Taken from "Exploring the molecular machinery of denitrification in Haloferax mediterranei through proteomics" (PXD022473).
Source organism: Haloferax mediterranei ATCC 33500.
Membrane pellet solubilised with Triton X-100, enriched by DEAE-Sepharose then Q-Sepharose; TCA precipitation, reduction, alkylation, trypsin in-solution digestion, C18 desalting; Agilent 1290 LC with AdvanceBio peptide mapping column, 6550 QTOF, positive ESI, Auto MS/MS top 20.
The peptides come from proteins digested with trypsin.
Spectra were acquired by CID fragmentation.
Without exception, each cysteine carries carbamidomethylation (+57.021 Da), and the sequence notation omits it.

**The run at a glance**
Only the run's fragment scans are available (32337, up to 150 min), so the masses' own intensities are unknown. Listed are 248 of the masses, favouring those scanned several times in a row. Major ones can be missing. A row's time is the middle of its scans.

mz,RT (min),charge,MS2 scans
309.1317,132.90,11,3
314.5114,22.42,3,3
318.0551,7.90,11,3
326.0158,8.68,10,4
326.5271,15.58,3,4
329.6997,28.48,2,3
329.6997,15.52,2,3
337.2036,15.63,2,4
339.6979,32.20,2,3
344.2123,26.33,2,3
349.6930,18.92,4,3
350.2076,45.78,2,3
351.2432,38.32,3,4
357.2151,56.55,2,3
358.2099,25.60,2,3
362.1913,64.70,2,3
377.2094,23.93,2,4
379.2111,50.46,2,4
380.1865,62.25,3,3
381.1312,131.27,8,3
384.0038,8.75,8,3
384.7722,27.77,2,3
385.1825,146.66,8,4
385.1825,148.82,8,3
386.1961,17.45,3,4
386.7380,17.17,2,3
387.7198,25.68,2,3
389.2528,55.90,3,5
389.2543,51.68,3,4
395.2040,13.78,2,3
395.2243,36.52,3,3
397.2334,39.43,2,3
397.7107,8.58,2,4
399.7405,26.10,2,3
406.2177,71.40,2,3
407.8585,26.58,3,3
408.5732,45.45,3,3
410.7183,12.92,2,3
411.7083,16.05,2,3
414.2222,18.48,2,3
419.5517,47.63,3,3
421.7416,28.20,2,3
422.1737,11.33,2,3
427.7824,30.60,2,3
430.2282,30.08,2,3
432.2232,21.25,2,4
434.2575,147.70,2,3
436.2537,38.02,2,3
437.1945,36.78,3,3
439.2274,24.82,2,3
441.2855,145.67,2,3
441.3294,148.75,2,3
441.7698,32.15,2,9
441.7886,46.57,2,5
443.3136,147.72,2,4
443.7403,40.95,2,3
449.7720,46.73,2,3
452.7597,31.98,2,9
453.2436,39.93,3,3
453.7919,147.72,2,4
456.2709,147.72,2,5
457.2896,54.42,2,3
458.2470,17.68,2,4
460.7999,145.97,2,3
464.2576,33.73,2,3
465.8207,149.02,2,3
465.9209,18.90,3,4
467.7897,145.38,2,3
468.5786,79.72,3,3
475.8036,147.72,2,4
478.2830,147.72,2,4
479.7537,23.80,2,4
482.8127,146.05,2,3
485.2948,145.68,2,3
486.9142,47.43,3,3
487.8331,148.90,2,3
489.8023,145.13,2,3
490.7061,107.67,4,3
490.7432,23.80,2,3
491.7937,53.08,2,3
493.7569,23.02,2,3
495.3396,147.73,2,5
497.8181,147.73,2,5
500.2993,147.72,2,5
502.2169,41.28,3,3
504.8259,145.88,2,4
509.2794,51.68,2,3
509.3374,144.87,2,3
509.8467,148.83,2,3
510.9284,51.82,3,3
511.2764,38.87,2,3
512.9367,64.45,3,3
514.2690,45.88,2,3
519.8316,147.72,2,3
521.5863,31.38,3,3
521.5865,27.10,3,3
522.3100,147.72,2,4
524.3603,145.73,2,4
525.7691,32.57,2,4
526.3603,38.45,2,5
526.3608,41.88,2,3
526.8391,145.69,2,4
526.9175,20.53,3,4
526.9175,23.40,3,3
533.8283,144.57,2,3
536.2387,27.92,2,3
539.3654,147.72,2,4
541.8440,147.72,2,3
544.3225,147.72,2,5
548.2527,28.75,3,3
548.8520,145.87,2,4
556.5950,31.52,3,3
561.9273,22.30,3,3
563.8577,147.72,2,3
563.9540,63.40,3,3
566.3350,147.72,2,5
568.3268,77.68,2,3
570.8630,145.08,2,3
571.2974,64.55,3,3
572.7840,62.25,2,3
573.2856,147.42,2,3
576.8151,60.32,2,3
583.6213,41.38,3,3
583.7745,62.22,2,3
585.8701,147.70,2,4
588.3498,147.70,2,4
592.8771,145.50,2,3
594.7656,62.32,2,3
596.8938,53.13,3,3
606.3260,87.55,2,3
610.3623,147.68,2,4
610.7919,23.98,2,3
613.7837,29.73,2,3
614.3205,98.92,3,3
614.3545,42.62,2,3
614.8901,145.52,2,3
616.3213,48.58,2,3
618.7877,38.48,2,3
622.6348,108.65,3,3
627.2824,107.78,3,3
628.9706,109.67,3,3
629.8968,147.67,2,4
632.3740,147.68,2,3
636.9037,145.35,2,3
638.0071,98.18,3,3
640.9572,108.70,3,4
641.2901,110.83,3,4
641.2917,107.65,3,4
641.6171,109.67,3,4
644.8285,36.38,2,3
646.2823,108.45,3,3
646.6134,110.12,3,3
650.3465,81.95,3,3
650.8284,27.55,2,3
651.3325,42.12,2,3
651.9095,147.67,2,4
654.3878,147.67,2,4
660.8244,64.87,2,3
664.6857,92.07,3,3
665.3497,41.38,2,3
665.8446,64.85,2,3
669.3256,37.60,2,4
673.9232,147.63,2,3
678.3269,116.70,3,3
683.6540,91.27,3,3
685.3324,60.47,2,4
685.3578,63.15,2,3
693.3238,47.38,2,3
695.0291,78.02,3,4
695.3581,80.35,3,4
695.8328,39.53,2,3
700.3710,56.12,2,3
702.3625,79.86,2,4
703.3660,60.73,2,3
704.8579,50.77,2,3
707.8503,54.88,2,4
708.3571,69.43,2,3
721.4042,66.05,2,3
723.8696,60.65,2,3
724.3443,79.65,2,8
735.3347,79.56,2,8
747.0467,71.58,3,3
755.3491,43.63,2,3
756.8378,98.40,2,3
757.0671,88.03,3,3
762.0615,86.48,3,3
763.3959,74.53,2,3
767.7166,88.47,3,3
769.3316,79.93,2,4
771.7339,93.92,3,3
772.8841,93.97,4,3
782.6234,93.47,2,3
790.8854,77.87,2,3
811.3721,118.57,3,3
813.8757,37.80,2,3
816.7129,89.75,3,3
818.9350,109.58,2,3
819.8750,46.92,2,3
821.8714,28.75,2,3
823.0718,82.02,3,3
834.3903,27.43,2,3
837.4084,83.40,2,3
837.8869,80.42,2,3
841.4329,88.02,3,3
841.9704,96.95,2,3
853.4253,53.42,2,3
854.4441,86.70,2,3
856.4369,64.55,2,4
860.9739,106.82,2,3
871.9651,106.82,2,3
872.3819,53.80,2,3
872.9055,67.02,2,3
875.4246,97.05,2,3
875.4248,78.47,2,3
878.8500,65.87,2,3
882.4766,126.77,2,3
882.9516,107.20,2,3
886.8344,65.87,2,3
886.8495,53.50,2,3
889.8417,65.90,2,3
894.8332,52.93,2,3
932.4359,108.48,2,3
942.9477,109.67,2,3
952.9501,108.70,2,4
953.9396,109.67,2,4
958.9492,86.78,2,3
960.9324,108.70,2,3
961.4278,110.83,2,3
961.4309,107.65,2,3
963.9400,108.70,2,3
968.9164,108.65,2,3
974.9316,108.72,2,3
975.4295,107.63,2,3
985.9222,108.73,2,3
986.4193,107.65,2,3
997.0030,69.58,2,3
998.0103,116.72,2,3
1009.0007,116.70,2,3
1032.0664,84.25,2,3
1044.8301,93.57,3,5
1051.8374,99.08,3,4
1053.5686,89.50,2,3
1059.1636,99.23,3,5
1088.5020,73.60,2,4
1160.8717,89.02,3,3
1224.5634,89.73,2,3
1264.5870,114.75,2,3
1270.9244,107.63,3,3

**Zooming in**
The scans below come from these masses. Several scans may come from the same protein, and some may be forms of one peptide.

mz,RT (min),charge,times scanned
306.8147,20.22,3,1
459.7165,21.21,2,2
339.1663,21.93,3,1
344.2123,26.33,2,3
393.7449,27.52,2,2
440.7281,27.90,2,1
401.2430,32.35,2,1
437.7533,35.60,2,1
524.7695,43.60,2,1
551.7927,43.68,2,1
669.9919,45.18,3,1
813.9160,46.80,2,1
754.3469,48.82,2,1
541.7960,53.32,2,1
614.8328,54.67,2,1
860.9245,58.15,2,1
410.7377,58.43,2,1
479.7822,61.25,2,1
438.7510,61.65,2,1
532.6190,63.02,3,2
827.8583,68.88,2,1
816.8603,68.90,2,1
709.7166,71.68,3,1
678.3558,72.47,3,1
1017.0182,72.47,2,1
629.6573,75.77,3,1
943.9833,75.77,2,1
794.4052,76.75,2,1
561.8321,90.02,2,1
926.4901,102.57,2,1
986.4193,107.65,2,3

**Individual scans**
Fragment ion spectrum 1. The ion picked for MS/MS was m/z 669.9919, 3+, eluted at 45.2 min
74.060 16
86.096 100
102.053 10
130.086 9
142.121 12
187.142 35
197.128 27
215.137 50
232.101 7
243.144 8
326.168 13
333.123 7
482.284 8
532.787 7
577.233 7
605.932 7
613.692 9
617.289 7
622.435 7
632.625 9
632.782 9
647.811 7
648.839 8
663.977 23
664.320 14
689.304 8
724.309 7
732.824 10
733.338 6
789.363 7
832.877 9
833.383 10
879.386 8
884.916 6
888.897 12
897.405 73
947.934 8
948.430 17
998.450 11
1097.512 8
Proposed peptide: LTESLSLRDDAEDETGEK - good, 90%
Assignments:
74.060 16 y1++
86.096 100 L/I immonium
102.053 10 E immonium
130.086 9 y1-NH3
142.121 12 unassigned
187.142 35 a2
197.128 27 b2-H2O
215.137 50 b2
232.101 7 unassigned
243.144 8 unassigned
326.168 13 b3-H2O
333.123 7 unassigned
482.284 8 unassigned
532.787 7 unassigned
577.233 7 unassigned
605.932 7 unassigned
613.692 9 unassigned
617.289 7 unassigned
622.435 7 unassigned
632.625 9 unassigned
632.782 9 unassigned
647.811 7 unassigned
648.839 8 unassigned
663.977 23 p-H2O+++
664.320 14 p-NH3+++
689.304 8 y12++
724.309 7 y13-NH3++
732.824 10 y13++
733.338 6 unassigned
789.363 7 y14++
832.877 9 y15++
833.383 10 y15++ M+1
879.386 8 unassigned
884.916 6 unassigned
888.897 12 y16-NH3++
897.405 73 y16++
947.934 8 y17++
948.430 17 y17++ M+1
998.450 11 unassigned
1097.512 8 unassigned

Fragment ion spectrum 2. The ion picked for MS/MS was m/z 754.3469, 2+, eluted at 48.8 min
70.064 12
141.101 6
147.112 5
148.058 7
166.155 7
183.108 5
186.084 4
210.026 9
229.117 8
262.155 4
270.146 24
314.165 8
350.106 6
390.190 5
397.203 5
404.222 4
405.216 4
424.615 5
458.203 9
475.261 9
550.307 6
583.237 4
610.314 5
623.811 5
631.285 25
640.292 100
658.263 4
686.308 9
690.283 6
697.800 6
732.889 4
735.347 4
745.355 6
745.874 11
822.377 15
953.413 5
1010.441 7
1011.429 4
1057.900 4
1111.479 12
Proposed peptide: IDPATGMSMEAAASR - firm, 99%
Assignments:
70.064 12 P immonium
141.101 6 unassigned
147.112 5 unassigned
148.058 7 unassigned
166.155 7 unassigned
183.108 5 unassigned
186.084 4 unassigned
210.026 9 unassigned
229.117 8 b2
262.155 4 y2
270.146 24 unassigned
314.165 8 unassigned
350.106 6 unassigned
390.190 5 unassigned
397.203 5 b4
404.222 4 y4
405.216 4 unassigned
424.615 5 unassigned
458.203 9 PATGM internal
475.261 9 y5
550.307 6 unassigned
583.237 4 unassigned
610.314 5 unassigned
623.811 5 unassigned
631.285 25 y13-H2O++
640.292 100 y13++
658.263 4 unassigned
686.308 9 b7
690.283 6 unassigned
697.800 6 y14++
732.889 4 unassigned
735.347 4 y7
745.355 6 p-H2O++
745.874 11 unassigned
822.377 15 y8
953.413 5 y9
1010.441 7 y10
1011.429 4 unassigned
1057.900 4 unassigned
1111.479 12 y11

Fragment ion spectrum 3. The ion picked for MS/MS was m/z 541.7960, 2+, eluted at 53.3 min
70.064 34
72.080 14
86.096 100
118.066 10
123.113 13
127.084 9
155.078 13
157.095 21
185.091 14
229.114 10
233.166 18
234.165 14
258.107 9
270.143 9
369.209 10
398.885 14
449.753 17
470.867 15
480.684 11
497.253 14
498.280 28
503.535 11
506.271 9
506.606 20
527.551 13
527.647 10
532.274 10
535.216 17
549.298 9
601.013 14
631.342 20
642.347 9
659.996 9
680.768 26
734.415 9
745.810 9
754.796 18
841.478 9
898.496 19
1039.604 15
Proposed peptide: SPGPLVELDR - firm, 99%
Assignments:
70.064 34 P immonium
72.080 14 V immonium
86.096 100 L/I immonium
118.066 10 unassigned
123.113 13 unassigned
127.084 9 unassigned
155.078 13 unassigned
157.095 21 a2
185.091 14 b2
229.114 10 unassigned
233.166 18 unassigned
234.165 14 unassigned
258.107 9 unassigned
270.143 9 unassigned
369.209 10 unassigned
398.885 14 unassigned
449.753 17 y8++
470.867 15 unassigned
480.684 11 unassigned
497.253 14 unassigned
498.280 28 y9++
503.535 11 unassigned
506.271 9 unassigned
506.606 20 unassigned
527.551 13 unassigned
527.647 10 unassigned
532.274 10 y4
535.216 17 unassigned
549.298 9 unassigned
601.013 14 unassigned
631.342 20 y5
642.347 9 unassigned
659.996 9 unassigned
680.768 26 unassigned
734.415 9 unassigned
745.810 9 unassigned
754.796 18 unassigned
841.478 9 y7
898.496 19 y8
1039.604 15 unassigned

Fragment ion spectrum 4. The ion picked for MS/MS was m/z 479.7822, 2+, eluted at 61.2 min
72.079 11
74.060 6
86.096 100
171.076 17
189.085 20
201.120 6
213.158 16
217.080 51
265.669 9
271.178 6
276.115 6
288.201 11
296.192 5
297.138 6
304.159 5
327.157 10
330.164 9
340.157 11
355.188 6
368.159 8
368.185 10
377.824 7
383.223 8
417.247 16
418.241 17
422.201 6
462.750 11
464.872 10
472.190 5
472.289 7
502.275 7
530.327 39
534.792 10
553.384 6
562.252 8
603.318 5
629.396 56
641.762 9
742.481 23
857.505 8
Proposed peptide: TDIVIELR - firm, 99%
Assignments:
72.079 11 V immonium
74.060 6 a1
86.096 100 L/I immonium
171.076 17 unassigned
189.085 20 a2
201.120 6 unassigned
213.158 16 IV internal
217.080 51 b2
265.669 9 y4++
271.178 6 y2-NH3
276.115 6 unassigned
288.201 11 y2
296.192 5 unassigned
297.138 6 unassigned
304.159 5 unassigned
327.157 10 unassigned
330.164 9 b3
340.157 11 unassigned
355.188 6 unassigned
368.159 8 unassigned
368.185 10 unassigned
377.824 7 unassigned
383.223 8 unassigned
417.247 16 y3
418.241 17 unassigned
422.201 6 unassigned
462.750 11 unassigned
464.872 10 unassigned
472.190 5 unassigned
472.289 7 unassigned
502.275 7 unassigned
530.327 39 y4
534.792 10 unassigned
553.384 6 unassigned
562.252 8 unassigned
603.318 5 unassigned
629.396 56 y5
641.762 9 unassigned
742.481 23 y6
857.505 8 y7

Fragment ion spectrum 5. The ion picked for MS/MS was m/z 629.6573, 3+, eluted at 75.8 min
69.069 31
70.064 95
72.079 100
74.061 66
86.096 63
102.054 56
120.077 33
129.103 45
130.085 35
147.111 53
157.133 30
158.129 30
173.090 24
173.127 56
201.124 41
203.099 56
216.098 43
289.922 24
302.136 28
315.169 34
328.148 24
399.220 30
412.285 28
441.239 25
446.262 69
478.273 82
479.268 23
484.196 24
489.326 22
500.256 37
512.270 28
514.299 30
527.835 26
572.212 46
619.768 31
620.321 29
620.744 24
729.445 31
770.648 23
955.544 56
Proposed peptide: SITEAAEETPELAVALDK - good, 90%
Assignments:
69.069 31 unassigned
70.064 95 P immonium
72.079 100 V immonium
74.061 66 y1++
86.096 63 L/I immonium
102.054 56 E immonium
120.077 33 unassigned
129.103 45 y1-H2O
130.085 35 y1-NH3
147.111 53 y1
157.133 30 unassigned
158.129 30 unassigned
173.090 24 unassigned
173.127 56 a2
201.124 41 b2
203.099 56 unassigned
216.098 43 unassigned
289.922 24 unassigned
302.136 28 TEA internal
315.169 34 unassigned
328.148 24 ETP internal
399.220 30 VALD internal
412.285 28 unassigned
441.239 25 unassigned
446.262 69 y4
478.273 82 y9++
479.268 23 unassigned
484.196 24 unassigned
489.326 22 unassigned
500.256 37 unassigned
512.270 28 unassigned
514.299 30 unassigned
527.835 26 unassigned
572.212 46 unassigned
619.768 31 unassigned
620.321 29 unassigned
620.744 24 unassigned
729.445 31 y7
770.648 23 unassigned
955.544 56 y9

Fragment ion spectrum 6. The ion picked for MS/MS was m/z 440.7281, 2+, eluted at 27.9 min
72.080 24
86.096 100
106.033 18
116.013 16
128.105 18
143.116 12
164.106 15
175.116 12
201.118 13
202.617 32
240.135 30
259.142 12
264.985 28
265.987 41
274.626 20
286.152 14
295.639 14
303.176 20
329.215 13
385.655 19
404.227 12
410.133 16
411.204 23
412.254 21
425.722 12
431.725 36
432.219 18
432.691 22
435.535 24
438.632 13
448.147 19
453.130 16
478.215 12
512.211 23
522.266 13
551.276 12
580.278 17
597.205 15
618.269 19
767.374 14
Proposed peptide: unknown

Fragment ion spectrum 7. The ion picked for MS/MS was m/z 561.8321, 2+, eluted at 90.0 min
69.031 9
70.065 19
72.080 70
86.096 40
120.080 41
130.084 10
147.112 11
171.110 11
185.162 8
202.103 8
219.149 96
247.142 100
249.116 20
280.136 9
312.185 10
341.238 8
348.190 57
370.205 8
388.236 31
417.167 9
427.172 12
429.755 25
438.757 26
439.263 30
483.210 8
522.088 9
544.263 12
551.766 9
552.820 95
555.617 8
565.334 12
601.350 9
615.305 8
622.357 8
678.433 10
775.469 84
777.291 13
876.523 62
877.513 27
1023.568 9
Proposed peptide: VFTPLTGFLK - firm, 99%
Assignments:
69.031 9 unassigned
70.065 19 P immonium
72.080 70 V immonium
86.096 40 L/I immonium
120.080 41 F immonium
130.084 10 y1-NH3
147.112 11 y1
171.110 11 unassigned
185.162 8 unassigned
202.103 8 unassigned
219.149 96 a2
247.142 100 b2
249.116 20 unassigned
280.136 9 unassigned
312.185 10 unassigned
341.238 8 unassigned
348.190 57 b3
370.205 8 unassigned
388.236 31 y7++
417.167 9 unassigned
427.172 12 unassigned
429.755 25 y8-H2O++
438.757 26 y8++
439.263 30 unassigned
483.210 8 unassigned
522.088 9 unassigned
544.263 12 unassigned
551.766 9 unassigned
552.820 95 p-H2O++
555.617 8 unassigned
565.334 12 y5
601.350 9 unassigned
615.305 8 unassigned
622.357 8 unassigned
678.433 10 unassigned
775.469 84 y7
777.291 13 unassigned
876.523 62 y8
877.513 27 unassigned
1023.568 9 y9

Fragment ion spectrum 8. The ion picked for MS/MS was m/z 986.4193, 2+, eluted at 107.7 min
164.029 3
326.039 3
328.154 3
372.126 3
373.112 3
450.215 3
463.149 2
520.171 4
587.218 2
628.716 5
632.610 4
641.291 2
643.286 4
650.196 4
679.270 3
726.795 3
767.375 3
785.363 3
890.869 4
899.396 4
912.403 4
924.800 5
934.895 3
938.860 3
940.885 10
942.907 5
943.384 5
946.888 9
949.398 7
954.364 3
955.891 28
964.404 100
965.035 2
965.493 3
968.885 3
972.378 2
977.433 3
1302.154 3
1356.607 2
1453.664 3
Proposed peptide: not identified

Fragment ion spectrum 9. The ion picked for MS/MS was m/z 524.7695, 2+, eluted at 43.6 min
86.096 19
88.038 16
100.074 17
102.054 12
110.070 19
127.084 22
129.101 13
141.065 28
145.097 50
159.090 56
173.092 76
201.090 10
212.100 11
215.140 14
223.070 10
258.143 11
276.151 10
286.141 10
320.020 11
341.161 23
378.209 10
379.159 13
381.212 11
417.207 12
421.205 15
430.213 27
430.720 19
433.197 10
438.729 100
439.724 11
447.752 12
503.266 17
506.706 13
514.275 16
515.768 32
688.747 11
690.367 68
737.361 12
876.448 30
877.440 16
Proposed peptide: ATWAETIEK - firm, 98%
Assignments:
86.096 19 L/I immonium
88.038 16 unassigned
100.074 17 unassigned
102.054 12 unassigned
110.070 19 unassigned
127.084 22 unassigned
129.101 13 y1-H2O
141.065 28 unassigned
145.097 50 a2
159.090 56 W immonium
173.092 76 b2
201.090 10 unassigned
212.100 11 unassigned
215.140 14 TI internal
223.070 10 unassigned
258.143 11 y2-H2O
276.151 10 y2
286.141 10 unassigned
320.020 11 unassigned
341.161 23 b3-H2O
378.209 10 unassigned
379.159 13 unassigned
381.212 11 unassigned
417.207 12 unassigned
421.205 15 unassigned
430.213 27 b4
430.720 19 unassigned
433.197 10 unassigned
438.729 100 y7++
439.724 11 unassigned
447.752 12 unassigned
503.266 17 unassigned
506.706 13 unassigned
514.275 16 unassigned
515.768 32 p-H2O++
688.747 11 unassigned
690.367 68 y6
737.361 12 unassigned
876.448 30 y7
877.440 16 unassigned

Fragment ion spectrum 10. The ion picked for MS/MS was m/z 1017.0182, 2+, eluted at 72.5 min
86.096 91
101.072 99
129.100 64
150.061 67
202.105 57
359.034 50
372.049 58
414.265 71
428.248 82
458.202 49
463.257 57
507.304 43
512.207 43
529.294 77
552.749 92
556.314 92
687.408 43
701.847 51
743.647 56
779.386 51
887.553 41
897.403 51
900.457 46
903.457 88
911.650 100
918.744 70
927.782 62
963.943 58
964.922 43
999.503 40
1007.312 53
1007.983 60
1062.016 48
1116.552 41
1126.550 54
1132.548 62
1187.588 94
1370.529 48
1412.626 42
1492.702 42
Proposed peptide: VSQLLSSMADEGQVEK[Carbamyl]LR - tentative, 40%
Assignments:
86.096 91 L/I immonium
101.072 99 unassigned
129.100 64 unassigned
150.061 67 unassigned
202.105 57 unassigned
359.034 50 unassigned
372.049 58 unassigned
414.265 71 unassigned
428.248 82 b4
458.202 49 unassigned
463.257 57 unassigned
507.304 43 unassigned
512.207 43 unassigned
529.294 77 unassigned
552.749 92 unassigned
556.314 92 unassigned
687.408 43 y5
701.847 51 unassigned
743.647 56 unassigned
779.386 51 unassigned
887.553 41 unassigned
897.403 51 unassigned
900.457 46 unassigned
903.457 88 unassigned
911.650 100 unassigned
918.744 70 unassigned
927.782 62 unassigned
963.943 58 unassigned
964.922 43 unassigned
999.503 40 unassigned
1007.312 53 unassigned
1007.983 60 unassigned
1062.016 48 unassigned
1116.552 41 y9
1126.550 54 unassigned
1132.548 62 unassigned
1187.588 94 y10
1370.529 48 unassigned
1412.626 42 unassigned
1492.702 42 y13

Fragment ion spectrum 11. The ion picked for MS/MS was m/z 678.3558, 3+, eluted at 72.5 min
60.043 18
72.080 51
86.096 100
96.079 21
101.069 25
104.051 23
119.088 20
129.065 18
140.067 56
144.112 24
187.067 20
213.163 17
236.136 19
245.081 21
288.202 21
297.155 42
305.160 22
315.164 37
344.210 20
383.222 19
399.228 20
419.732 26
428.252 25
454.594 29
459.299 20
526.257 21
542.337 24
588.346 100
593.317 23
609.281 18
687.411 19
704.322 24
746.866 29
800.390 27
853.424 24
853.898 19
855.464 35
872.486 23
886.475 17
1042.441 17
Proposed peptide: VSQLLSSMADEGQVEK[Carbamyl]LR - tentative, 40%
Assignments:
60.043 18 unassigned
72.080 51 V immonium
86.096 100 L/I immonium
96.079 21 unassigned
101.069 25 Q immonium
104.051 23 M immonium
119.088 20 unassigned
129.065 18 unassigned
140.067 56 unassigned
144.112 24 unassigned
187.067 20 unassigned
213.163 17 unassigned
236.136 19 unassigned
245.081 21 unassigned
288.202 21 y2
297.155 42 b3-H2O
305.160 22 unassigned
315.164 37 b3
344.210 20 y5++
383.222 19 unassigned
399.228 20 y6-H2O++
419.732 26 unassigned
428.252 25 b4
454.594 29 unassigned
459.299 20 y3
526.257 21 unassigned
542.337 24 unassigned
588.346 100 y4
593.317 23 unassigned
609.281 18 unassigned
687.411 19 y5
704.322 24 unassigned
746.866 29 y13++
800.390 27 unassigned
853.424 24 unassigned
853.898 19 unassigned
855.464 35 y7-NH3
872.486 23 y7
886.475 17 unassigned
1042.441 17 unassigned

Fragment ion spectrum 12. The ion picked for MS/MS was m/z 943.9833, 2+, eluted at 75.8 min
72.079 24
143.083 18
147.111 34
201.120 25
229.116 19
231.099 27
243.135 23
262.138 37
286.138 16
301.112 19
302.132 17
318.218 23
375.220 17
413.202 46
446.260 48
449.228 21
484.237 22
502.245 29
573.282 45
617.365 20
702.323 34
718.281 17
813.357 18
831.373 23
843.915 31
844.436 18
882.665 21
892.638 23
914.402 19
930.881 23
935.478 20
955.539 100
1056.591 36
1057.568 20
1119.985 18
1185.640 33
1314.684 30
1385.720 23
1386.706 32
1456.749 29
The same neutral mass as scan 5, at another charge and at about the same time. Shared peaks include that scan's b2, y1, y4 and y9.
Proposed peptide: SITEAAEETPELAVALDK - firm, 99%
Assignments:
72.079 24 V immonium
143.083 18 unassigned
147.111 34 y1
201.120 25 b2
229.116 19 LD internal
231.099 27 unassigned
243.135 23 unassigned
262.138 37 y2
286.138 16 unassigned
301.112 19 unassigned
302.132 17 TEA internal
318.218 23 unassigned
375.220 17 y3
413.202 46 b4-H2O
446.260 48 y4
449.228 21 unassigned
484.237 22 b5-H2O
502.245 29 b5
573.282 45 b6
617.365 20 unassigned
702.323 34 b7
718.281 17 unassigned
813.357 18 b8-H2O
831.373 23 b8
843.915 31 y16++
844.436 18 unassigned
882.665 21 unassigned
892.638 23 unassigned
914.402 19 b9-H2O
930.881 23 unassigned
935.478 20 p-NH3++
955.539 100 y9
1056.591 36 y10
1057.568 20 unassigned
1119.985 18 unassigned
1185.640 33 y11
1314.684 30 y12
1385.720 23 y13
1386.706 32 unassigned
1456.749 29 y14

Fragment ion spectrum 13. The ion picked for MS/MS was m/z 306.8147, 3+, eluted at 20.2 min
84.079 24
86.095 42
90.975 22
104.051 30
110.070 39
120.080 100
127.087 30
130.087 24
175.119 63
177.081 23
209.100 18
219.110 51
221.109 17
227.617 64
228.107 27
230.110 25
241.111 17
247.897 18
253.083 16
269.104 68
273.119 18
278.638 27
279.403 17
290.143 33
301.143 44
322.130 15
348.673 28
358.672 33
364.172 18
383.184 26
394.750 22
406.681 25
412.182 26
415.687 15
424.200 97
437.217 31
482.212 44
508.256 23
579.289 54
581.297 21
Proposed peptide: AMHAAFDR - firm, 99%
Assignments:
84.079 24 unassigned
86.095 42 unassigned
90.975 22 unassigned
104.051 30 M immonium
110.070 39 H immonium
120.080 100 F immonium
127.087 30 unassigned
130.087 24 unassigned
175.119 63 y1
177.081 23 unassigned
209.100 18 unassigned
219.110 51 y3++
221.109 17 unassigned
227.617 64 unassigned
228.107 27 unassigned
230.110 25 unassigned
241.111 17 MH-CO internal
247.897 18 unassigned
253.083 16 unassigned
269.104 68 MH internal
273.119 18 y2-NH3
278.638 27 unassigned
279.403 17 unassigned
290.143 33 y2
301.143 44 p-NH3+++
322.130 15 b3-H2O
348.673 28 unassigned
358.672 33 y6++
364.172 18 unassigned
383.184 26 unassigned
394.750 22 unassigned
406.681 25 unassigned
412.182 26 unassigned
415.687 15 y7-NH3++
424.200 97 y7++
437.217 31 y3
482.212 44 b5
508.256 23 y4
579.289 54 y5
581.297 21 unassigned

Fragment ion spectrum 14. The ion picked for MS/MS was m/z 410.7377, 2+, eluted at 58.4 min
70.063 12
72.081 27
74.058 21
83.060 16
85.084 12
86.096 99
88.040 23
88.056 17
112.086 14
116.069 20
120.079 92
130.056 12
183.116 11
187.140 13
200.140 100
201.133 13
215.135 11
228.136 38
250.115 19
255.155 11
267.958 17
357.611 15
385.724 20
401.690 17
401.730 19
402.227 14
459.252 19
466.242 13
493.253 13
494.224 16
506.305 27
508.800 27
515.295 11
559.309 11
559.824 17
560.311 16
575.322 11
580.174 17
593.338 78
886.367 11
Proposed peptide: NLSAFLR - fair, 70%
Assignments:
70.063 12 unassigned
72.081 27 unassigned
74.058 21 unassigned
83.060 16 unassigned
85.084 12 unassigned
86.096 99 L/I immonium
88.040 23 unassigned
88.056 17 unassigned
112.086 14 R-NH3 immonium
116.069 20 unassigned
120.079 92 F immonium
130.056 12 unassigned
183.116 11 unassigned
187.140 13 unassigned
200.140 100 a2
201.133 13 unassigned
215.135 11 unassigned
228.136 38 b2
250.115 19 unassigned
255.155 11 unassigned
267.958 17 unassigned
357.611 15 unassigned
385.724 20 unassigned
401.690 17 unassigned
401.730 19 p-H2O++
402.227 14 p-NH3++
459.252 19 unassigned
466.242 13 unassigned
493.253 13 unassigned
494.224 16 unassigned
506.305 27 y4
508.800 27 unassigned
515.295 11 unassigned
559.309 11 unassigned
559.824 17 unassigned
560.311 16 unassigned
575.322 11 y5-H2O
580.174 17 unassigned
593.338 78 y5
886.367 11 unassigned

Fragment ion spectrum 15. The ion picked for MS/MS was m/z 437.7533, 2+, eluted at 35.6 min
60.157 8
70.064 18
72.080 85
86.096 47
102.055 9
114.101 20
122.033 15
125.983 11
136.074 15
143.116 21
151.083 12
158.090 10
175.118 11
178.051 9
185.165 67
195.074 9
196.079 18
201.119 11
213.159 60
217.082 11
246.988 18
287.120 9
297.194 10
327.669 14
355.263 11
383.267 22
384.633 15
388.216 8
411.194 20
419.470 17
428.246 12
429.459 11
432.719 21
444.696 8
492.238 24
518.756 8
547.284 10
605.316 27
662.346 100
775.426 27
Proposed peptide: VLGITSER - firm, 99%
Assignments:
60.157 8 unassigned
70.064 18 unassigned
72.080 85 V immonium
86.096 47 L/I immonium
102.055 9 E immonium
114.101 20 unassigned
122.033 15 unassigned
125.983 11 unassigned
136.074 15 unassigned
143.116 21 unassigned
151.083 12 unassigned
158.090 10 y1-NH3
175.118 11 y1
178.051 9 unassigned
185.165 67 a2
195.074 9 unassigned
196.079 18 unassigned
201.119 11 unassigned
213.159 60 b2
217.082 11 SE internal
246.988 18 unassigned
287.120 9 unassigned
297.194 10 unassigned
327.669 14 unassigned
355.263 11 unassigned
383.267 22 b4
384.633 15 unassigned
388.216 8 y7++
411.194 20 unassigned
419.470 17 unassigned
428.246 12 unassigned
429.459 11 unassigned
432.719 21 unassigned
444.696 8 unassigned
492.238 24 y4
518.756 8 unassigned
547.284 10 unassigned
605.316 27 y5
662.346 100 y6
775.426 27 y7

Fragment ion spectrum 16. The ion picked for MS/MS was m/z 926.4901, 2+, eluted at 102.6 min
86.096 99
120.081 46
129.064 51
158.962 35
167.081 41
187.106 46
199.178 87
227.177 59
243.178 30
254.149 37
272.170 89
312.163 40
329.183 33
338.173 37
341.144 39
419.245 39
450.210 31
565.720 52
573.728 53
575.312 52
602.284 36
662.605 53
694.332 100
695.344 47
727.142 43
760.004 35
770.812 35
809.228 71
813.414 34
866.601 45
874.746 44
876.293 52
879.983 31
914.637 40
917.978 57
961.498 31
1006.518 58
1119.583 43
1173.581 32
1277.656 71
Proposed peptide: ILANYGTLAQLGSMFPR - good, 90%
Assignments:
86.096 99 L/I immonium
120.081 46 F immonium
129.064 51 unassigned
158.962 35 unassigned
167.081 41 unassigned
187.106 46 unassigned
199.178 87 a2
227.177 59 b2
243.178 30 unassigned
254.149 37 unassigned
272.170 89 y2
312.163 40 unassigned
329.183 33 unassigned
338.173 37 unassigned
341.144 39 unassigned
419.245 39 y3
450.210 31 unassigned
565.720 52 unassigned
573.728 53 unassigned
575.312 52 b5
602.284 36 unassigned
662.605 53 unassigned
694.332 100 y6
695.344 47 unassigned
727.142 43 unassigned
760.004 35 unassigned
770.812 35 unassigned
809.228 71 unassigned
813.414 34 y15++
866.601 45 unassigned
874.746 44 unassigned
876.293 52 unassigned
879.983 31 unassigned
914.637 40 unassigned
917.978 57 p-NH3++
961.498 31 unassigned
1006.518 58 y9
1119.583 43 y10
1173.581 32 unassigned
1277.656 71 y12

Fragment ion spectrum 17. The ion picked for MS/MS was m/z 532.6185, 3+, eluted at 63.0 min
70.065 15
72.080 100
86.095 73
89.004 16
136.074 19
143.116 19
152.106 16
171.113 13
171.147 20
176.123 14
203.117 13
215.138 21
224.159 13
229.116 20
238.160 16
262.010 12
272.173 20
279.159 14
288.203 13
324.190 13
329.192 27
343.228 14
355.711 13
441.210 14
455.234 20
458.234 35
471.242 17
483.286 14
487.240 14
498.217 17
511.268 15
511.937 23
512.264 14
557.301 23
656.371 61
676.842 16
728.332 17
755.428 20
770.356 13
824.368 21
Proposed peptide: GLQLEDNAVVVEGPR - firm, 99%
Assignments:
70.065 15 P immonium
72.080 100 V immonium
86.095 73 L/I immonium
89.004 16 unassigned
136.074 19 unassigned
143.116 19 a2
152.106 16 unassigned
171.113 13 b2
171.147 20 unassigned
176.123 14 unassigned
203.117 13 unassigned
215.138 21 unassigned
224.159 13 unassigned
229.116 20 VE internal
238.160 16 unassigned
262.010 12 unassigned
272.173 20 y2
279.159 14 y5++
288.203 13 unassigned
324.190 13 unassigned
329.192 27 y3
343.228 14 unassigned
355.711 13 unassigned
441.210 14 y4-NH3
455.234 20 unassigned
458.234 35 y4
471.242 17 unassigned
483.286 14 unassigned
487.240 14 unassigned
498.217 17 unassigned
511.268 15 unassigned
511.937 23 unassigned
512.264 14 unassigned
557.301 23 y5
656.371 61 y6
676.842 16 unassigned
728.332 17 unassigned
755.428 20 y7
770.356 13 b7
824.368 21 b8-NH3

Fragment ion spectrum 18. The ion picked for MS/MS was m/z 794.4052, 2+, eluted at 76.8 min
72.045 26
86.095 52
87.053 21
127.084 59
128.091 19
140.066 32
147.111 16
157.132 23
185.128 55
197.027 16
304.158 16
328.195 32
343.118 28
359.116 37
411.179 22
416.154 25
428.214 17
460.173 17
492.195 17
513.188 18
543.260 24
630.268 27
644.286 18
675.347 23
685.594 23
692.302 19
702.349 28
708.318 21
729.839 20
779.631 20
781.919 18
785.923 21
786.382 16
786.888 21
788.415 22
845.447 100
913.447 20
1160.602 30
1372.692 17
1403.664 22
Proposed peptide: LANEDTVGINDWLK - firm, 99%
Assignments:
72.045 26 unassigned
86.095 52 L/I immonium
87.053 21 unassigned
127.084 59 unassigned
128.091 19 unassigned
140.066 32 unassigned
147.111 16 y1
157.132 23 a2
185.128 55 b2
197.027 16 unassigned
304.158 16 unassigned
328.195 32 unassigned
343.118 28 unassigned
359.116 37 NED internal
411.179 22 unassigned
416.154 25 NDW internal
428.214 17 b4
460.173 17 unassigned
492.195 17 unassigned
513.188 18 unassigned
543.260 24 unassigned
630.268 27 unassigned
644.286 18 b6
675.347 23 y5
685.594 23 unassigned
692.302 19 unassigned
702.349 28 y12++
708.318 21 unassigned
729.839 20 unassigned
779.631 20 unassigned
781.919 18 unassigned
785.923 21 unassigned
786.382 16 unassigned
786.888 21 unassigned
788.415 22 y6
845.447 100 y7
913.447 20 b9
1160.602 30 y10
1372.692 17 unassigned
1403.664 22 y12

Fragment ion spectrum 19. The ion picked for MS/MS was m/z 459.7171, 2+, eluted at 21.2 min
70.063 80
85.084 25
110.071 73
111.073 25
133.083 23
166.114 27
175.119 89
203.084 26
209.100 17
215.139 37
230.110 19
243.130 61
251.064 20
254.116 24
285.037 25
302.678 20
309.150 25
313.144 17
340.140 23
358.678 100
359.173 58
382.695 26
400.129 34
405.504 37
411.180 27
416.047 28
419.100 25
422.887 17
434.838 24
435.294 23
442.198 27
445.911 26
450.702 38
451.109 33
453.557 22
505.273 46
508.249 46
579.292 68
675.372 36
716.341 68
The same neutral mass as scan 13, in a different charge state. Shared peaks include scan 13's y1, y4, y5 and y6++.
Proposed peptide: AMHAAFDR - good, 95%
Assignments:
70.063 80 unassigned
85.084 25 unassigned
110.071 73 H immonium
111.073 25 unassigned
133.083 23 unassigned
166.114 27 unassigned
175.119 89 y1
203.084 26 b2
209.100 17 unassigned
215.139 37 unassigned
230.110 19 unassigned
243.130 61 unassigned
251.064 20 unassigned
254.116 24 unassigned
285.037 25 unassigned
302.678 20 unassigned
309.150 25 unassigned
313.144 17 unassigned
340.140 23 b3
358.678 100 y6++
359.173 58 unassigned
382.695 26 unassigned
400.129 34 unassigned
405.504 37 unassigned
411.180 27 b4
416.047 28 unassigned
419.100 25 unassigned
422.887 17 unassigned
434.838 24 unassigned
435.294 23 unassigned
442.198 27 unassigned
445.911 26 unassigned
450.702 38 p-H2O++
451.109 33 unassigned
453.557 22 unassigned
505.273 46 unassigned
508.249 46 y4
579.292 68 y5
675.372 36 unassigned
716.341 68 y6

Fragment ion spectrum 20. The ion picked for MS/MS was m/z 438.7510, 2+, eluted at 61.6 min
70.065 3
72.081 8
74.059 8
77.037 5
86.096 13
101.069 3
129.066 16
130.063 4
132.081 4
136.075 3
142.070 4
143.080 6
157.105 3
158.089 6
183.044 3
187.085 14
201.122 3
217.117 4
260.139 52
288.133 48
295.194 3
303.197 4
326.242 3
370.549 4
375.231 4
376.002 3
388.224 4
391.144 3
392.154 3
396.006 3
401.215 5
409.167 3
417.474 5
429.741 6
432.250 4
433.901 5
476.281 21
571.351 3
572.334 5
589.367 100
Proposed peptide: TWLTSLR - firm, 98%
Assignments:
70.065 3 unassigned
72.081 8 unassigned
74.059 8 a1
77.037 5 unassigned
86.096 13 L/I immonium
101.069 3 unassigned
129.066 16 unassigned
130.063 4 unassigned
132.081 4 unassigned
136.075 3 unassigned
142.070 4 unassigned
143.080 6 unassigned
157.105 3 unassigned
158.089 6 y1-NH3
183.044 3 unassigned
187.085 14 unassigned
201.122 3 SL internal
217.117 4 unassigned
260.139 52 a2
288.133 48 b2
295.194 3 unassigned
303.197 4 unassigned
326.242 3 unassigned
370.549 4 unassigned
375.231 4 y3
376.002 3 unassigned
388.224 4 y6++
391.144 3 unassigned
392.154 3 unassigned
396.006 3 unassigned
401.215 5 b3
409.167 3 unassigned
417.474 5 unassigned
429.741 6 p-H2O++
432.250 4 unassigned
433.901 5 unassigned
476.281 21 y4
571.351 3 y5-H2O
572.334 5 y5-NH3
589.367 100 y5

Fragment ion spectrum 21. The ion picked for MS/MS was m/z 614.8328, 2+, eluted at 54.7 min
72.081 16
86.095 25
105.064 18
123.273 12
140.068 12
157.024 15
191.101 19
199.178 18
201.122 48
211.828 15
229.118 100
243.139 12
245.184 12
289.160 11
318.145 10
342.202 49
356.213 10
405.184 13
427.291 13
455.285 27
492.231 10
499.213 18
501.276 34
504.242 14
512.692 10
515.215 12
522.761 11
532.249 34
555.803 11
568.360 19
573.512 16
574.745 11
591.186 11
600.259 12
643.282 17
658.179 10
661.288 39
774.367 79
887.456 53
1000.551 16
Proposed peptide: VELLLEQN[Deamidated]GGR - good, 95%
Assignments:
72.081 16 V immonium
86.095 25 L/I immonium
105.064 18 unassigned
123.273 12 unassigned
140.068 12 unassigned
157.024 15 unassigned
191.101 19 unassigned
199.178 18 unassigned
201.122 48 a2
211.828 15 unassigned
229.118 100 b2
243.139 12 unassigned
245.184 12 unassigned
289.160 11 y3
318.145 10 unassigned
342.202 49 b3
356.213 10 unassigned
405.184 13 unassigned
427.291 13 a4
455.285 27 b4
492.231 10 unassigned
499.213 18 unassigned
501.276 34 unassigned
504.242 14 unassigned
512.692 10 unassigned
515.215 12 y5-NH3
522.761 11 unassigned
532.249 34 y5
555.803 11 unassigned
568.360 19 b5
573.512 16 unassigned
574.745 11 unassigned
591.186 11 unassigned
600.259 12 unassigned
643.282 17 y6-H2O
658.179 10 unassigned
661.288 39 y6
774.367 79 y7
887.456 53 y8
1000.551 16 y9

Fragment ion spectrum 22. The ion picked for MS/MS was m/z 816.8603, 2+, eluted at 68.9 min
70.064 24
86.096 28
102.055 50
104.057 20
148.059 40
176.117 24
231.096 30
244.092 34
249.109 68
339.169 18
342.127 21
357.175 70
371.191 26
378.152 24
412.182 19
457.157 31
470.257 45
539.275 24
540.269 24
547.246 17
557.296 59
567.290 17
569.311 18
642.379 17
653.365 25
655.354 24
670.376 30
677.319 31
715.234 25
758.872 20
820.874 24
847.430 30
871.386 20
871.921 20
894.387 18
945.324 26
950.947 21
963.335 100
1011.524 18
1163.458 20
Proposed peptide: ENLISLPDEDEETE - firm, 99%
Assignments:
70.064 24 P immonium
86.096 28 L/I immonium
102.055 50 a1
104.057 20 unassigned
148.059 40 y1
176.117 24 unassigned
231.096 30 y2-H2O
244.092 34 b2
249.109 68 y2
339.169 18 b3-H2O
342.127 21 PDE internal
357.175 70 b3
371.191 26 unassigned
378.152 24 y3
412.182 19 unassigned
457.157 31 PDED internal
470.257 45 b4
539.275 24 b5-H2O
540.269 24 b5-NH3
547.246 17 unassigned
557.296 59 b5
567.290 17 unassigned
569.311 18 unassigned
642.379 17 a6
653.365 25 unassigned
655.354 24 unassigned
670.376 30 b6
677.319 31 unassigned
715.234 25 unassigned
758.872 20 unassigned
820.874 24 unassigned
847.430 30 unassigned
871.386 20 unassigned
871.921 20 unassigned
894.387 18 unassigned
945.324 26 y8-H2O
950.947 21 unassigned
963.335 100 y8
1011.524 18 unassigned
1163.458 20 y10

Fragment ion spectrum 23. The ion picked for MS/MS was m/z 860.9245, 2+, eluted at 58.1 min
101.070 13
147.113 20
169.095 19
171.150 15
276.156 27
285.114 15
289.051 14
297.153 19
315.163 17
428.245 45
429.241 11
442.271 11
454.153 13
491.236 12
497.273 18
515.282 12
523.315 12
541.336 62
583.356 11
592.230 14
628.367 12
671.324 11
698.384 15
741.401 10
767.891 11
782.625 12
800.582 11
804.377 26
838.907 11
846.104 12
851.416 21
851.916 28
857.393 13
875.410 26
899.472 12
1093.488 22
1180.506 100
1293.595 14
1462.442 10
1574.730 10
Proposed peptide: VSQLLSSMADEGQVEK - firm, 99%
Assignments:
101.070 13 Q immonium
147.113 20 y1
169.095 19 b2-H2O
171.150 15 unassigned
276.156 27 y2
285.114 15 unassigned
289.051 14 unassigned
297.153 19 b3-H2O
315.163 17 b3
428.245 45 b4
429.241 11 unassigned
442.271 11 unassigned
454.153 13 unassigned
491.236 12 unassigned
497.273 18 unassigned
515.282 12 unassigned
523.315 12 b5-H2O
541.336 62 b5
583.356 11 unassigned
592.230 14 unassigned
628.367 12 b6
671.324 11 y6-H2O
698.384 15 b7-NH3
741.401 10 unassigned
767.891 11 unassigned
782.625 12 unassigned
800.582 11 unassigned
804.377 26 y7
838.907 11 unassigned
846.104 12 unassigned
851.416 21 unassigned
851.916 28 p-H2O++
857.393 13 y8-H2O
875.410 26 y8
899.472 12 b9-H2O
1093.488 22 y10
1180.506 100 y11
1293.595 14 y12
1462.442 10 unassigned
1574.730 10 b15

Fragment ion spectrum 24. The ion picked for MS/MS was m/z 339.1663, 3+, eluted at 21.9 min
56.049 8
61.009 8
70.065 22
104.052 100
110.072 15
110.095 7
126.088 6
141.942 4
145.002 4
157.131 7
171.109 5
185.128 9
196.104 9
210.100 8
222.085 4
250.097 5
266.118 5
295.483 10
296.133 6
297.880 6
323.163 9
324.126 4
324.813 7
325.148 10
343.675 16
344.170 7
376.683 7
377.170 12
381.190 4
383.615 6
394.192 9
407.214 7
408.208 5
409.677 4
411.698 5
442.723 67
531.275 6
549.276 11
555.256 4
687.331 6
Proposed peptide: MPTHGVSMR - good, 95%
Assignments:
56.049 8 unassigned
61.009 8 unassigned
70.065 22 P immonium
104.052 100 M immonium
110.072 15 H immonium
110.095 7 unassigned
126.088 6 unassigned
141.942 4 unassigned
145.002 4 unassigned
157.131 7 unassigned
171.109 5 unassigned
185.128 9 unassigned
196.104 9 unassigned
210.100 8 unassigned
222.085 4 unassigned
250.097 5 unassigned
266.118 5 unassigned
295.483 10 y8+++
296.133 6 THG internal
297.880 6 unassigned
323.163 9 unassigned
324.126 4 unassigned
324.813 7 unassigned
325.148 10 unassigned
343.675 16 y6++
344.170 7 unassigned
376.683 7 unassigned
377.170 12 unassigned
381.190 4 HGVS internal
383.615 6 unassigned
394.192 9 y7++
407.214 7 unassigned
408.208 5 unassigned
409.677 4 unassigned
411.698 5 unassigned
442.723 67 y8++
531.275 6 y5-H2O
549.276 11 y5
555.256 4 unassigned
687.331 6 unassigned

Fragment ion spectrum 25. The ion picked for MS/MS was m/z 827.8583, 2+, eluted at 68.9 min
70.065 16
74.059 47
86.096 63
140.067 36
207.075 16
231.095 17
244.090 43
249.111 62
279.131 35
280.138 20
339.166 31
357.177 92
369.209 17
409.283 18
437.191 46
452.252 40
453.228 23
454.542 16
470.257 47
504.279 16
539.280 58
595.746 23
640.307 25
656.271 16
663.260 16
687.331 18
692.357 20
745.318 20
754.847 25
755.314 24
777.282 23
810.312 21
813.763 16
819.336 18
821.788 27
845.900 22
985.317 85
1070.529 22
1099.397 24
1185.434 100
Proposed peptide: ENLISLPDEDEETE plus a sodium ion in place of a proton (+21.982 Da), site not determined - tentative, 40%
Assignments:
70.065 16 P immonium
74.059 47 T immonium
86.096 63 L/I immonium
140.067 36 unassigned
207.075 16 unassigned
231.095 17 y2-H2O
244.090 43 b2
249.111 62 y2
279.131 35 unassigned
280.138 20 unassigned
339.166 31 b3-H2O
357.177 92 b3
369.209 17 unassigned
409.283 18 unassigned
437.191 46 unassigned
452.252 40 b4-H2O
453.228 23 b4-NH3
454.542 16 unassigned
470.257 47 b4
504.279 16 unassigned
539.280 58 b5-H2O
595.746 23 unassigned
640.307 25 unassigned
656.271 16 unassigned
663.260 16 unassigned
687.331 18 unassigned
692.357 20 unassigned
745.318 20 unassigned
754.847 25 unassigned
755.314 24 unassigned
777.282 23 unassigned
810.312 21 unassigned
813.763 16 unassigned
819.336 18 p-NH3++
821.788 27 unassigned
845.900 22 unassigned
985.317 85 y8
1070.529 22 unassigned
1099.397 24 unassigned
1185.434 100 y10

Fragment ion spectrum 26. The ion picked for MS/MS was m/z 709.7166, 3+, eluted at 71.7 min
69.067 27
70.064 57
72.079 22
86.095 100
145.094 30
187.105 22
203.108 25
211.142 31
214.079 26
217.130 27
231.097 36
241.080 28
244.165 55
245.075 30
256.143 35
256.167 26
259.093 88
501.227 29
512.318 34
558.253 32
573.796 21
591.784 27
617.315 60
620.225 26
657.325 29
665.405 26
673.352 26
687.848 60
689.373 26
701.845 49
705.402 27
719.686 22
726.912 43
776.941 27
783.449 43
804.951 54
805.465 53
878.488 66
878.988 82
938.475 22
Proposed peptide: EEIFGVSDRPITATVPK[Carbamyl]PK - tentative, 40%
Assignments:
69.067 27 unassigned
70.064 57 P immonium
72.079 22 V immonium
86.095 100 L/I immonium
145.094 30 unassigned
187.105 22 unassigned
203.108 25 unassigned
211.142 31 PI internal
214.079 26 unassigned
217.130 27 unassigned
231.097 36 a2
241.080 28 b2-H2O
244.165 55 y2
245.075 30 unassigned
256.143 35 unassigned
256.167 26 unassigned
259.093 88 b2
501.227 29 b4-H2O
512.318 34 y4
558.253 32 b5-H2O
573.796 21 unassigned
591.784 27 unassigned
617.315 60 unassigned
620.225 26 unassigned
657.325 29 b6-H2O
665.405 26 unassigned
673.352 26 unassigned
687.848 60 unassigned
689.373 26 unassigned
701.845 49 unassigned
705.402 27 unassigned
719.686 22 unassigned
726.912 43 y13++
776.941 27 unassigned
783.449 43 unassigned
804.951 54 y15++
805.465 53 unassigned
878.488 66 y16++
878.988 82 y16++ M+1
938.475 22 unassigned

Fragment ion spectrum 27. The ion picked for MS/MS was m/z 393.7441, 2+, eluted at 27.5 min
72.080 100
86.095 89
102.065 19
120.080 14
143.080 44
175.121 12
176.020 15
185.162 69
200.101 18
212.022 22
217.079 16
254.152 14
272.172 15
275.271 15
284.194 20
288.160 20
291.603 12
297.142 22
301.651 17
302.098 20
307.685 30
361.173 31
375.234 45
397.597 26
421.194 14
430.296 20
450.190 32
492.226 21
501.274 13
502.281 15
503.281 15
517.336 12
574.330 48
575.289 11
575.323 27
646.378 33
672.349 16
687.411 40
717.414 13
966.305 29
Proposed peptide: VLAQISR - firm, 99%
Assignments:
72.080 100 V immonium
86.095 89 L/I immonium
102.065 19 unassigned
120.080 14 unassigned
143.080 44 unassigned
175.121 12 y1
176.020 15 unassigned
185.162 69 a2
200.101 18 unassigned
212.022 22 unassigned
217.079 16 unassigned
254.152 14 unassigned
272.172 15 unassigned
275.271 15 unassigned
284.194 20 b3
288.160 20 unassigned
291.603 12 unassigned
297.142 22 unassigned
301.651 17 unassigned
302.098 20 unassigned
307.685 30 unassigned
361.173 31 unassigned
375.234 45 y3
397.597 26 unassigned
421.194 14 unassigned
430.296 20 unassigned
450.190 32 unassigned
492.226 21 unassigned
501.274 13 unassigned
502.281 15 unassigned
503.281 15 unassigned
517.336 12 unassigned
574.330 48 y5
575.289 11 unassigned
575.323 27 unassigned
646.378 33 unassigned
672.349 16 unassigned
687.411 40 y6
717.414 13 unassigned
966.305 29 unassigned

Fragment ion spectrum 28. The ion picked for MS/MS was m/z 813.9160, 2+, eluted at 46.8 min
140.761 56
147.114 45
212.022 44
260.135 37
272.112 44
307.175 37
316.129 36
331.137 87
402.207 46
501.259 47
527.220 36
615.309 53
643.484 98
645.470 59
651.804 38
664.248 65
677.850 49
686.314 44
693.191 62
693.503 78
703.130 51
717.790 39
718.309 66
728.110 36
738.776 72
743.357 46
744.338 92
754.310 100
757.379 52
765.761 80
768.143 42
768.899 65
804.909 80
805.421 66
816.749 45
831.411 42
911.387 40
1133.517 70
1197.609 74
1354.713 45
Proposed peptide: LCGVDQLHTGTAGLGK - good, 90%
Assignments:
140.761 56 unassigned
147.114 45 y1
212.022 44 unassigned
260.135 37 unassigned
272.112 44 unassigned
307.175 37 unassigned
316.129 36 unassigned
331.137 87 b3
402.207 46 unassigned
501.259 47 unassigned
527.220 36 b5-H2O
615.309 53 unassigned
643.484 98 unassigned
645.470 59 unassigned
651.804 38 unassigned
664.248 65 unassigned
677.850 49 unassigned
686.314 44 unassigned
693.191 62 unassigned
693.503 78 unassigned
703.130 51 unassigned
717.790 39 unassigned
718.309 66 unassigned
728.110 36 unassigned
738.776 72 unassigned
743.357 46 unassigned
744.338 92 unassigned
754.310 100 unassigned
757.379 52 y15++
765.761 80 unassigned
768.143 42 unassigned
768.899 65 unassigned
804.909 80 p-H2O++
805.421 66 unassigned
816.749 45 unassigned
831.411 42 unassigned
911.387 40 unassigned
1133.517 70 unassigned
1197.609 74 y12
1354.713 45 unassigned

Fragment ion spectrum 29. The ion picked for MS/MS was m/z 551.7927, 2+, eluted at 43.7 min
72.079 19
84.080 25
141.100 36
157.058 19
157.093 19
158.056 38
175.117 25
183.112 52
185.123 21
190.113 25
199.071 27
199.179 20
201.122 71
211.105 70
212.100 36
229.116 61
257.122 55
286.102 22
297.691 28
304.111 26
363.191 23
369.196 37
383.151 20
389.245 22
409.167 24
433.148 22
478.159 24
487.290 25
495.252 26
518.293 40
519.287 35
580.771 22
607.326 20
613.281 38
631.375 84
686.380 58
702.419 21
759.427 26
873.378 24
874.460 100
Proposed peptide: SSEIEATLPR - good, 90%
Assignments:
72.079 19 unassigned
84.080 25 unassigned
141.100 36 unassigned
157.058 19 unassigned
157.093 19 unassigned
158.056 38 unassigned
175.117 25 y1
183.112 52 unassigned
185.123 21 unassigned
190.113 25 unassigned
199.071 27 unassigned
199.179 20 unassigned
201.122 71 unassigned
211.105 70 unassigned
212.100 36 unassigned
229.116 61 unassigned
257.122 55 unassigned
286.102 22 b3-H2O
297.691 28 unassigned
304.111 26 b3
363.191 23 unassigned
369.196 37 unassigned
383.151 20 unassigned
389.245 22 unassigned
409.167 24 unassigned
433.148 22 unassigned
478.159 24 unassigned
487.290 25 unassigned
495.252 26 unassigned
518.293 40 unassigned
519.287 35 unassigned
580.771 22 unassigned
607.326 20 unassigned
613.281 38 unassigned
631.375 84 unassigned
686.380 58 y6
702.419 21 unassigned
759.427 26 unassigned
873.378 24 unassigned
874.460 100 unassigned

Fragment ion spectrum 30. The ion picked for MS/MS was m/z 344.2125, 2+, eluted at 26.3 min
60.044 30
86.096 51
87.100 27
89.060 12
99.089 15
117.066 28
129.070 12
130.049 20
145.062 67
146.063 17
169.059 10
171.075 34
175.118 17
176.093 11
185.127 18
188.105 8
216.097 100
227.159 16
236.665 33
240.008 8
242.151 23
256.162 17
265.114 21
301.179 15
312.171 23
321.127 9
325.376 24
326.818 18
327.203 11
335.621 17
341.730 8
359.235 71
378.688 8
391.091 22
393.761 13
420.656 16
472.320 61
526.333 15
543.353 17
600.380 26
Proposed peptide: SGAIALR - firm, 99%
Assignments:
60.044 30 a1
86.096 51 L/I immonium
87.100 27 unassigned
89.060 12 unassigned
99.089 15 unassigned
117.066 28 a2
129.070 12 unassigned
130.049 20 unassigned
145.062 67 b2
146.063 17 unassigned
169.059 10 unassigned
171.075 34 unassigned
175.118 17 y1
176.093 11 unassigned
185.127 18 AI internal
188.105 8 a3
216.097 100 b3
227.159 16 unassigned
236.665 33 y4++
240.008 8 unassigned
242.151 23 GAI internal
256.162 17 AIA internal
265.114 21 unassigned
301.179 15 unassigned
312.171 23 unassigned
321.127 9 unassigned
325.376 24 unassigned
326.818 18 unassigned
327.203 11 unassigned
335.621 17 unassigned
341.730 8 unassigned
359.235 71 y3
378.688 8 unassigned
391.091 22 unassigned
393.761 13 unassigned
420.656 16 unassigned
472.320 61 y4
526.333 15 y5-NH3
543.353 17 y5
600.380 26 y6

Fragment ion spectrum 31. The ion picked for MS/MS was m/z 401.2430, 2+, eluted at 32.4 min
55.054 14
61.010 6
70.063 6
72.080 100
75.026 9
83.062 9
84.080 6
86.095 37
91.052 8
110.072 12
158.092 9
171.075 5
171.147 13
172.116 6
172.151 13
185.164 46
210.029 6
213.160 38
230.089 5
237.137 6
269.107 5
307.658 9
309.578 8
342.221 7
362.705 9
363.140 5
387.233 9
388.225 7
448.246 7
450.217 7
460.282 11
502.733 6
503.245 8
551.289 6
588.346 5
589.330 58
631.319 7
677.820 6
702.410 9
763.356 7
Proposed peptide: VLETLAR - fair, 80%
Assignments:
55.054 14 unassigned
61.010 6 unassigned
70.063 6 unassigned
72.080 100 V immonium
75.026 9 unassigned
83.062 9 unassigned
84.080 6 unassigned
86.095 37 L/I immonium
91.052 8 unassigned
110.072 12 unassigned
158.092 9 y1-NH3
171.075 5 unassigned
171.147 13 unassigned
172.116 6 unassigned
172.151 13 unassigned
185.164 46 a2
210.029 6 unassigned
213.160 38 b2
230.089 5 unassigned
237.137 6 unassigned
269.107 5 unassigned
307.658 9 unassigned
309.578 8 unassigned
342.221 7 unassigned
362.705 9 unassigned
363.140 5 unassigned
387.233 9 unassigned
388.225 7 unassigned
448.246 7 unassigned
450.217 7 unassigned
460.282 11 y4
502.733 6 unassigned
503.245 8 unassigned
551.289 6 unassigned
588.346 5 unassigned
589.330 58 y5
631.319 7 unassigned
677.820 6 unassigned
702.410 9 y6
763.356 7 unassigned

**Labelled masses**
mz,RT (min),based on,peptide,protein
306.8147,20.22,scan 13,AMHAAFDR,rbcL
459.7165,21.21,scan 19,AMHAAFDR,rbcL
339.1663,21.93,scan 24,MPTHGVSMR,rbcL
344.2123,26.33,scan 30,SGAIALR,rbcL
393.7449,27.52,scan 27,VLAQISR,rbcL
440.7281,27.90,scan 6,no label,-
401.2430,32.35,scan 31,VLETLAR (uncertain),"Archaeal flagella assembly protein J (I3R3D7), if the peptide is right"
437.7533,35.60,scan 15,VLGITSER,glpC
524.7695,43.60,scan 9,ATWAETIEK,lctP
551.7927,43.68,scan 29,SSEIEATLPR,Archaeal flagella assembly protein J (I3R3D7)
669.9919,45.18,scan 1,LTESLSLRDDAEDETGEK,rbcL
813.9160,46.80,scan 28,LCGVDQLHTGTAGLGK,rbcL
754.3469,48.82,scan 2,IDPATGMSMEAAASR,rbcL
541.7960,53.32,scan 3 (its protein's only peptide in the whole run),SPGPLVELDR,Phosphate transporter (A0A059TW27) (rests on one peptide)
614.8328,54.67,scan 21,VELLLEQN[Deamidated]GGR,HTH iclR-type domain-containing protein (I3R1C1)
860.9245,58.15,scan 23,VSQLLSSMADEGQVEK,HTH iclR-type domain-containing protein (I3R1C1)
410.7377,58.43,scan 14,NLSAFLR (uncertain),"Archaeal flagella assembly protein J (I3R3D7), if the peptide is right"
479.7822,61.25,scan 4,TDIVIELR,HTH iclR-type domain-containing protein (I3R1C1)
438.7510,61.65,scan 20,TWLTSLR,HTH iclR-type domain-containing protein (I3R1C1)
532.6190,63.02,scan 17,GLQLEDNAVVVEGPR,HTH iclR-type domain-containing protein (I3R1C1)
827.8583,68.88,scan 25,ENLISLPDEDEETE with a sodium ion in place of a proton (+21.982 Da); the site is not settled (only a guess),"HTH iclR-type domain-containing protein (I3R1C1), if the peptide is right"
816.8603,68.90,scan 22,ENLISLPDEDEETE,HTH iclR-type domain-containing protein (I3R1C1)
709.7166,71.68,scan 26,EEIFGVSDRPITATVPK[Carbamyl]PK (only a guess),"rbcL, if the peptide is right"
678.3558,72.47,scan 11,VSQLLSSMADEGQVEK[Carbamyl]LR (only a guess),"HTH iclR-type domain-containing protein (I3R1C1), if the peptide is right"
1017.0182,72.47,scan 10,VSQLLSSMADEGQVEK[Carbamyl]LR (only a guess),"HTH iclR-type domain-containing protein (I3R1C1), if the peptide is right"
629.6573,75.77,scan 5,SITEAAEETPELAVALDK,rbcL
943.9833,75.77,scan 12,SITEAAEETPELAVALDK,rbcL
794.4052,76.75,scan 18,LANEDTVGINDWLK,rbcL
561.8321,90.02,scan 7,VFTPLTGFLK,lctP
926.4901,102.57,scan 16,ILANYGTLAQLGSMFPR,glpC
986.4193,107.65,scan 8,no label,-

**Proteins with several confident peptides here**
- Scans 1, 2, 5, 12, 13, 18, 19, 24, 27, 28 and 30: 9 peptides of Ribulose bisphosphate carboxylase (rbcL, I3R375). These scans cover residues 26-40, 208-225, 285-338, 388-394 and 405-422 of its 429 residues. Scan 26 may belong here too.
- Scans 4, 17, 20, 21, 22 and 23: 6 peptides of HTH iclR-type domain-containing protein (HFX_0292, I3R1C1). These scans cover residues 58-65, 173-179, 200-214, 319-329, 346-361 and 367-380 of its 380 residues. Scans 10, 11 and 25 may belong here too.
- Scans 7 and 9: 2 peptides of Lactate permease (lctP, I3R5I2). These scans cover residues 349-358 and 407-415 of its 570 residues.
- Scans 15 and 16: 2 peptides of Glycerol-3-phosphate dehydrogenase (glpC, I3R4Z7). These scans cover residues 133-149 and 167-174 of its 436 residues.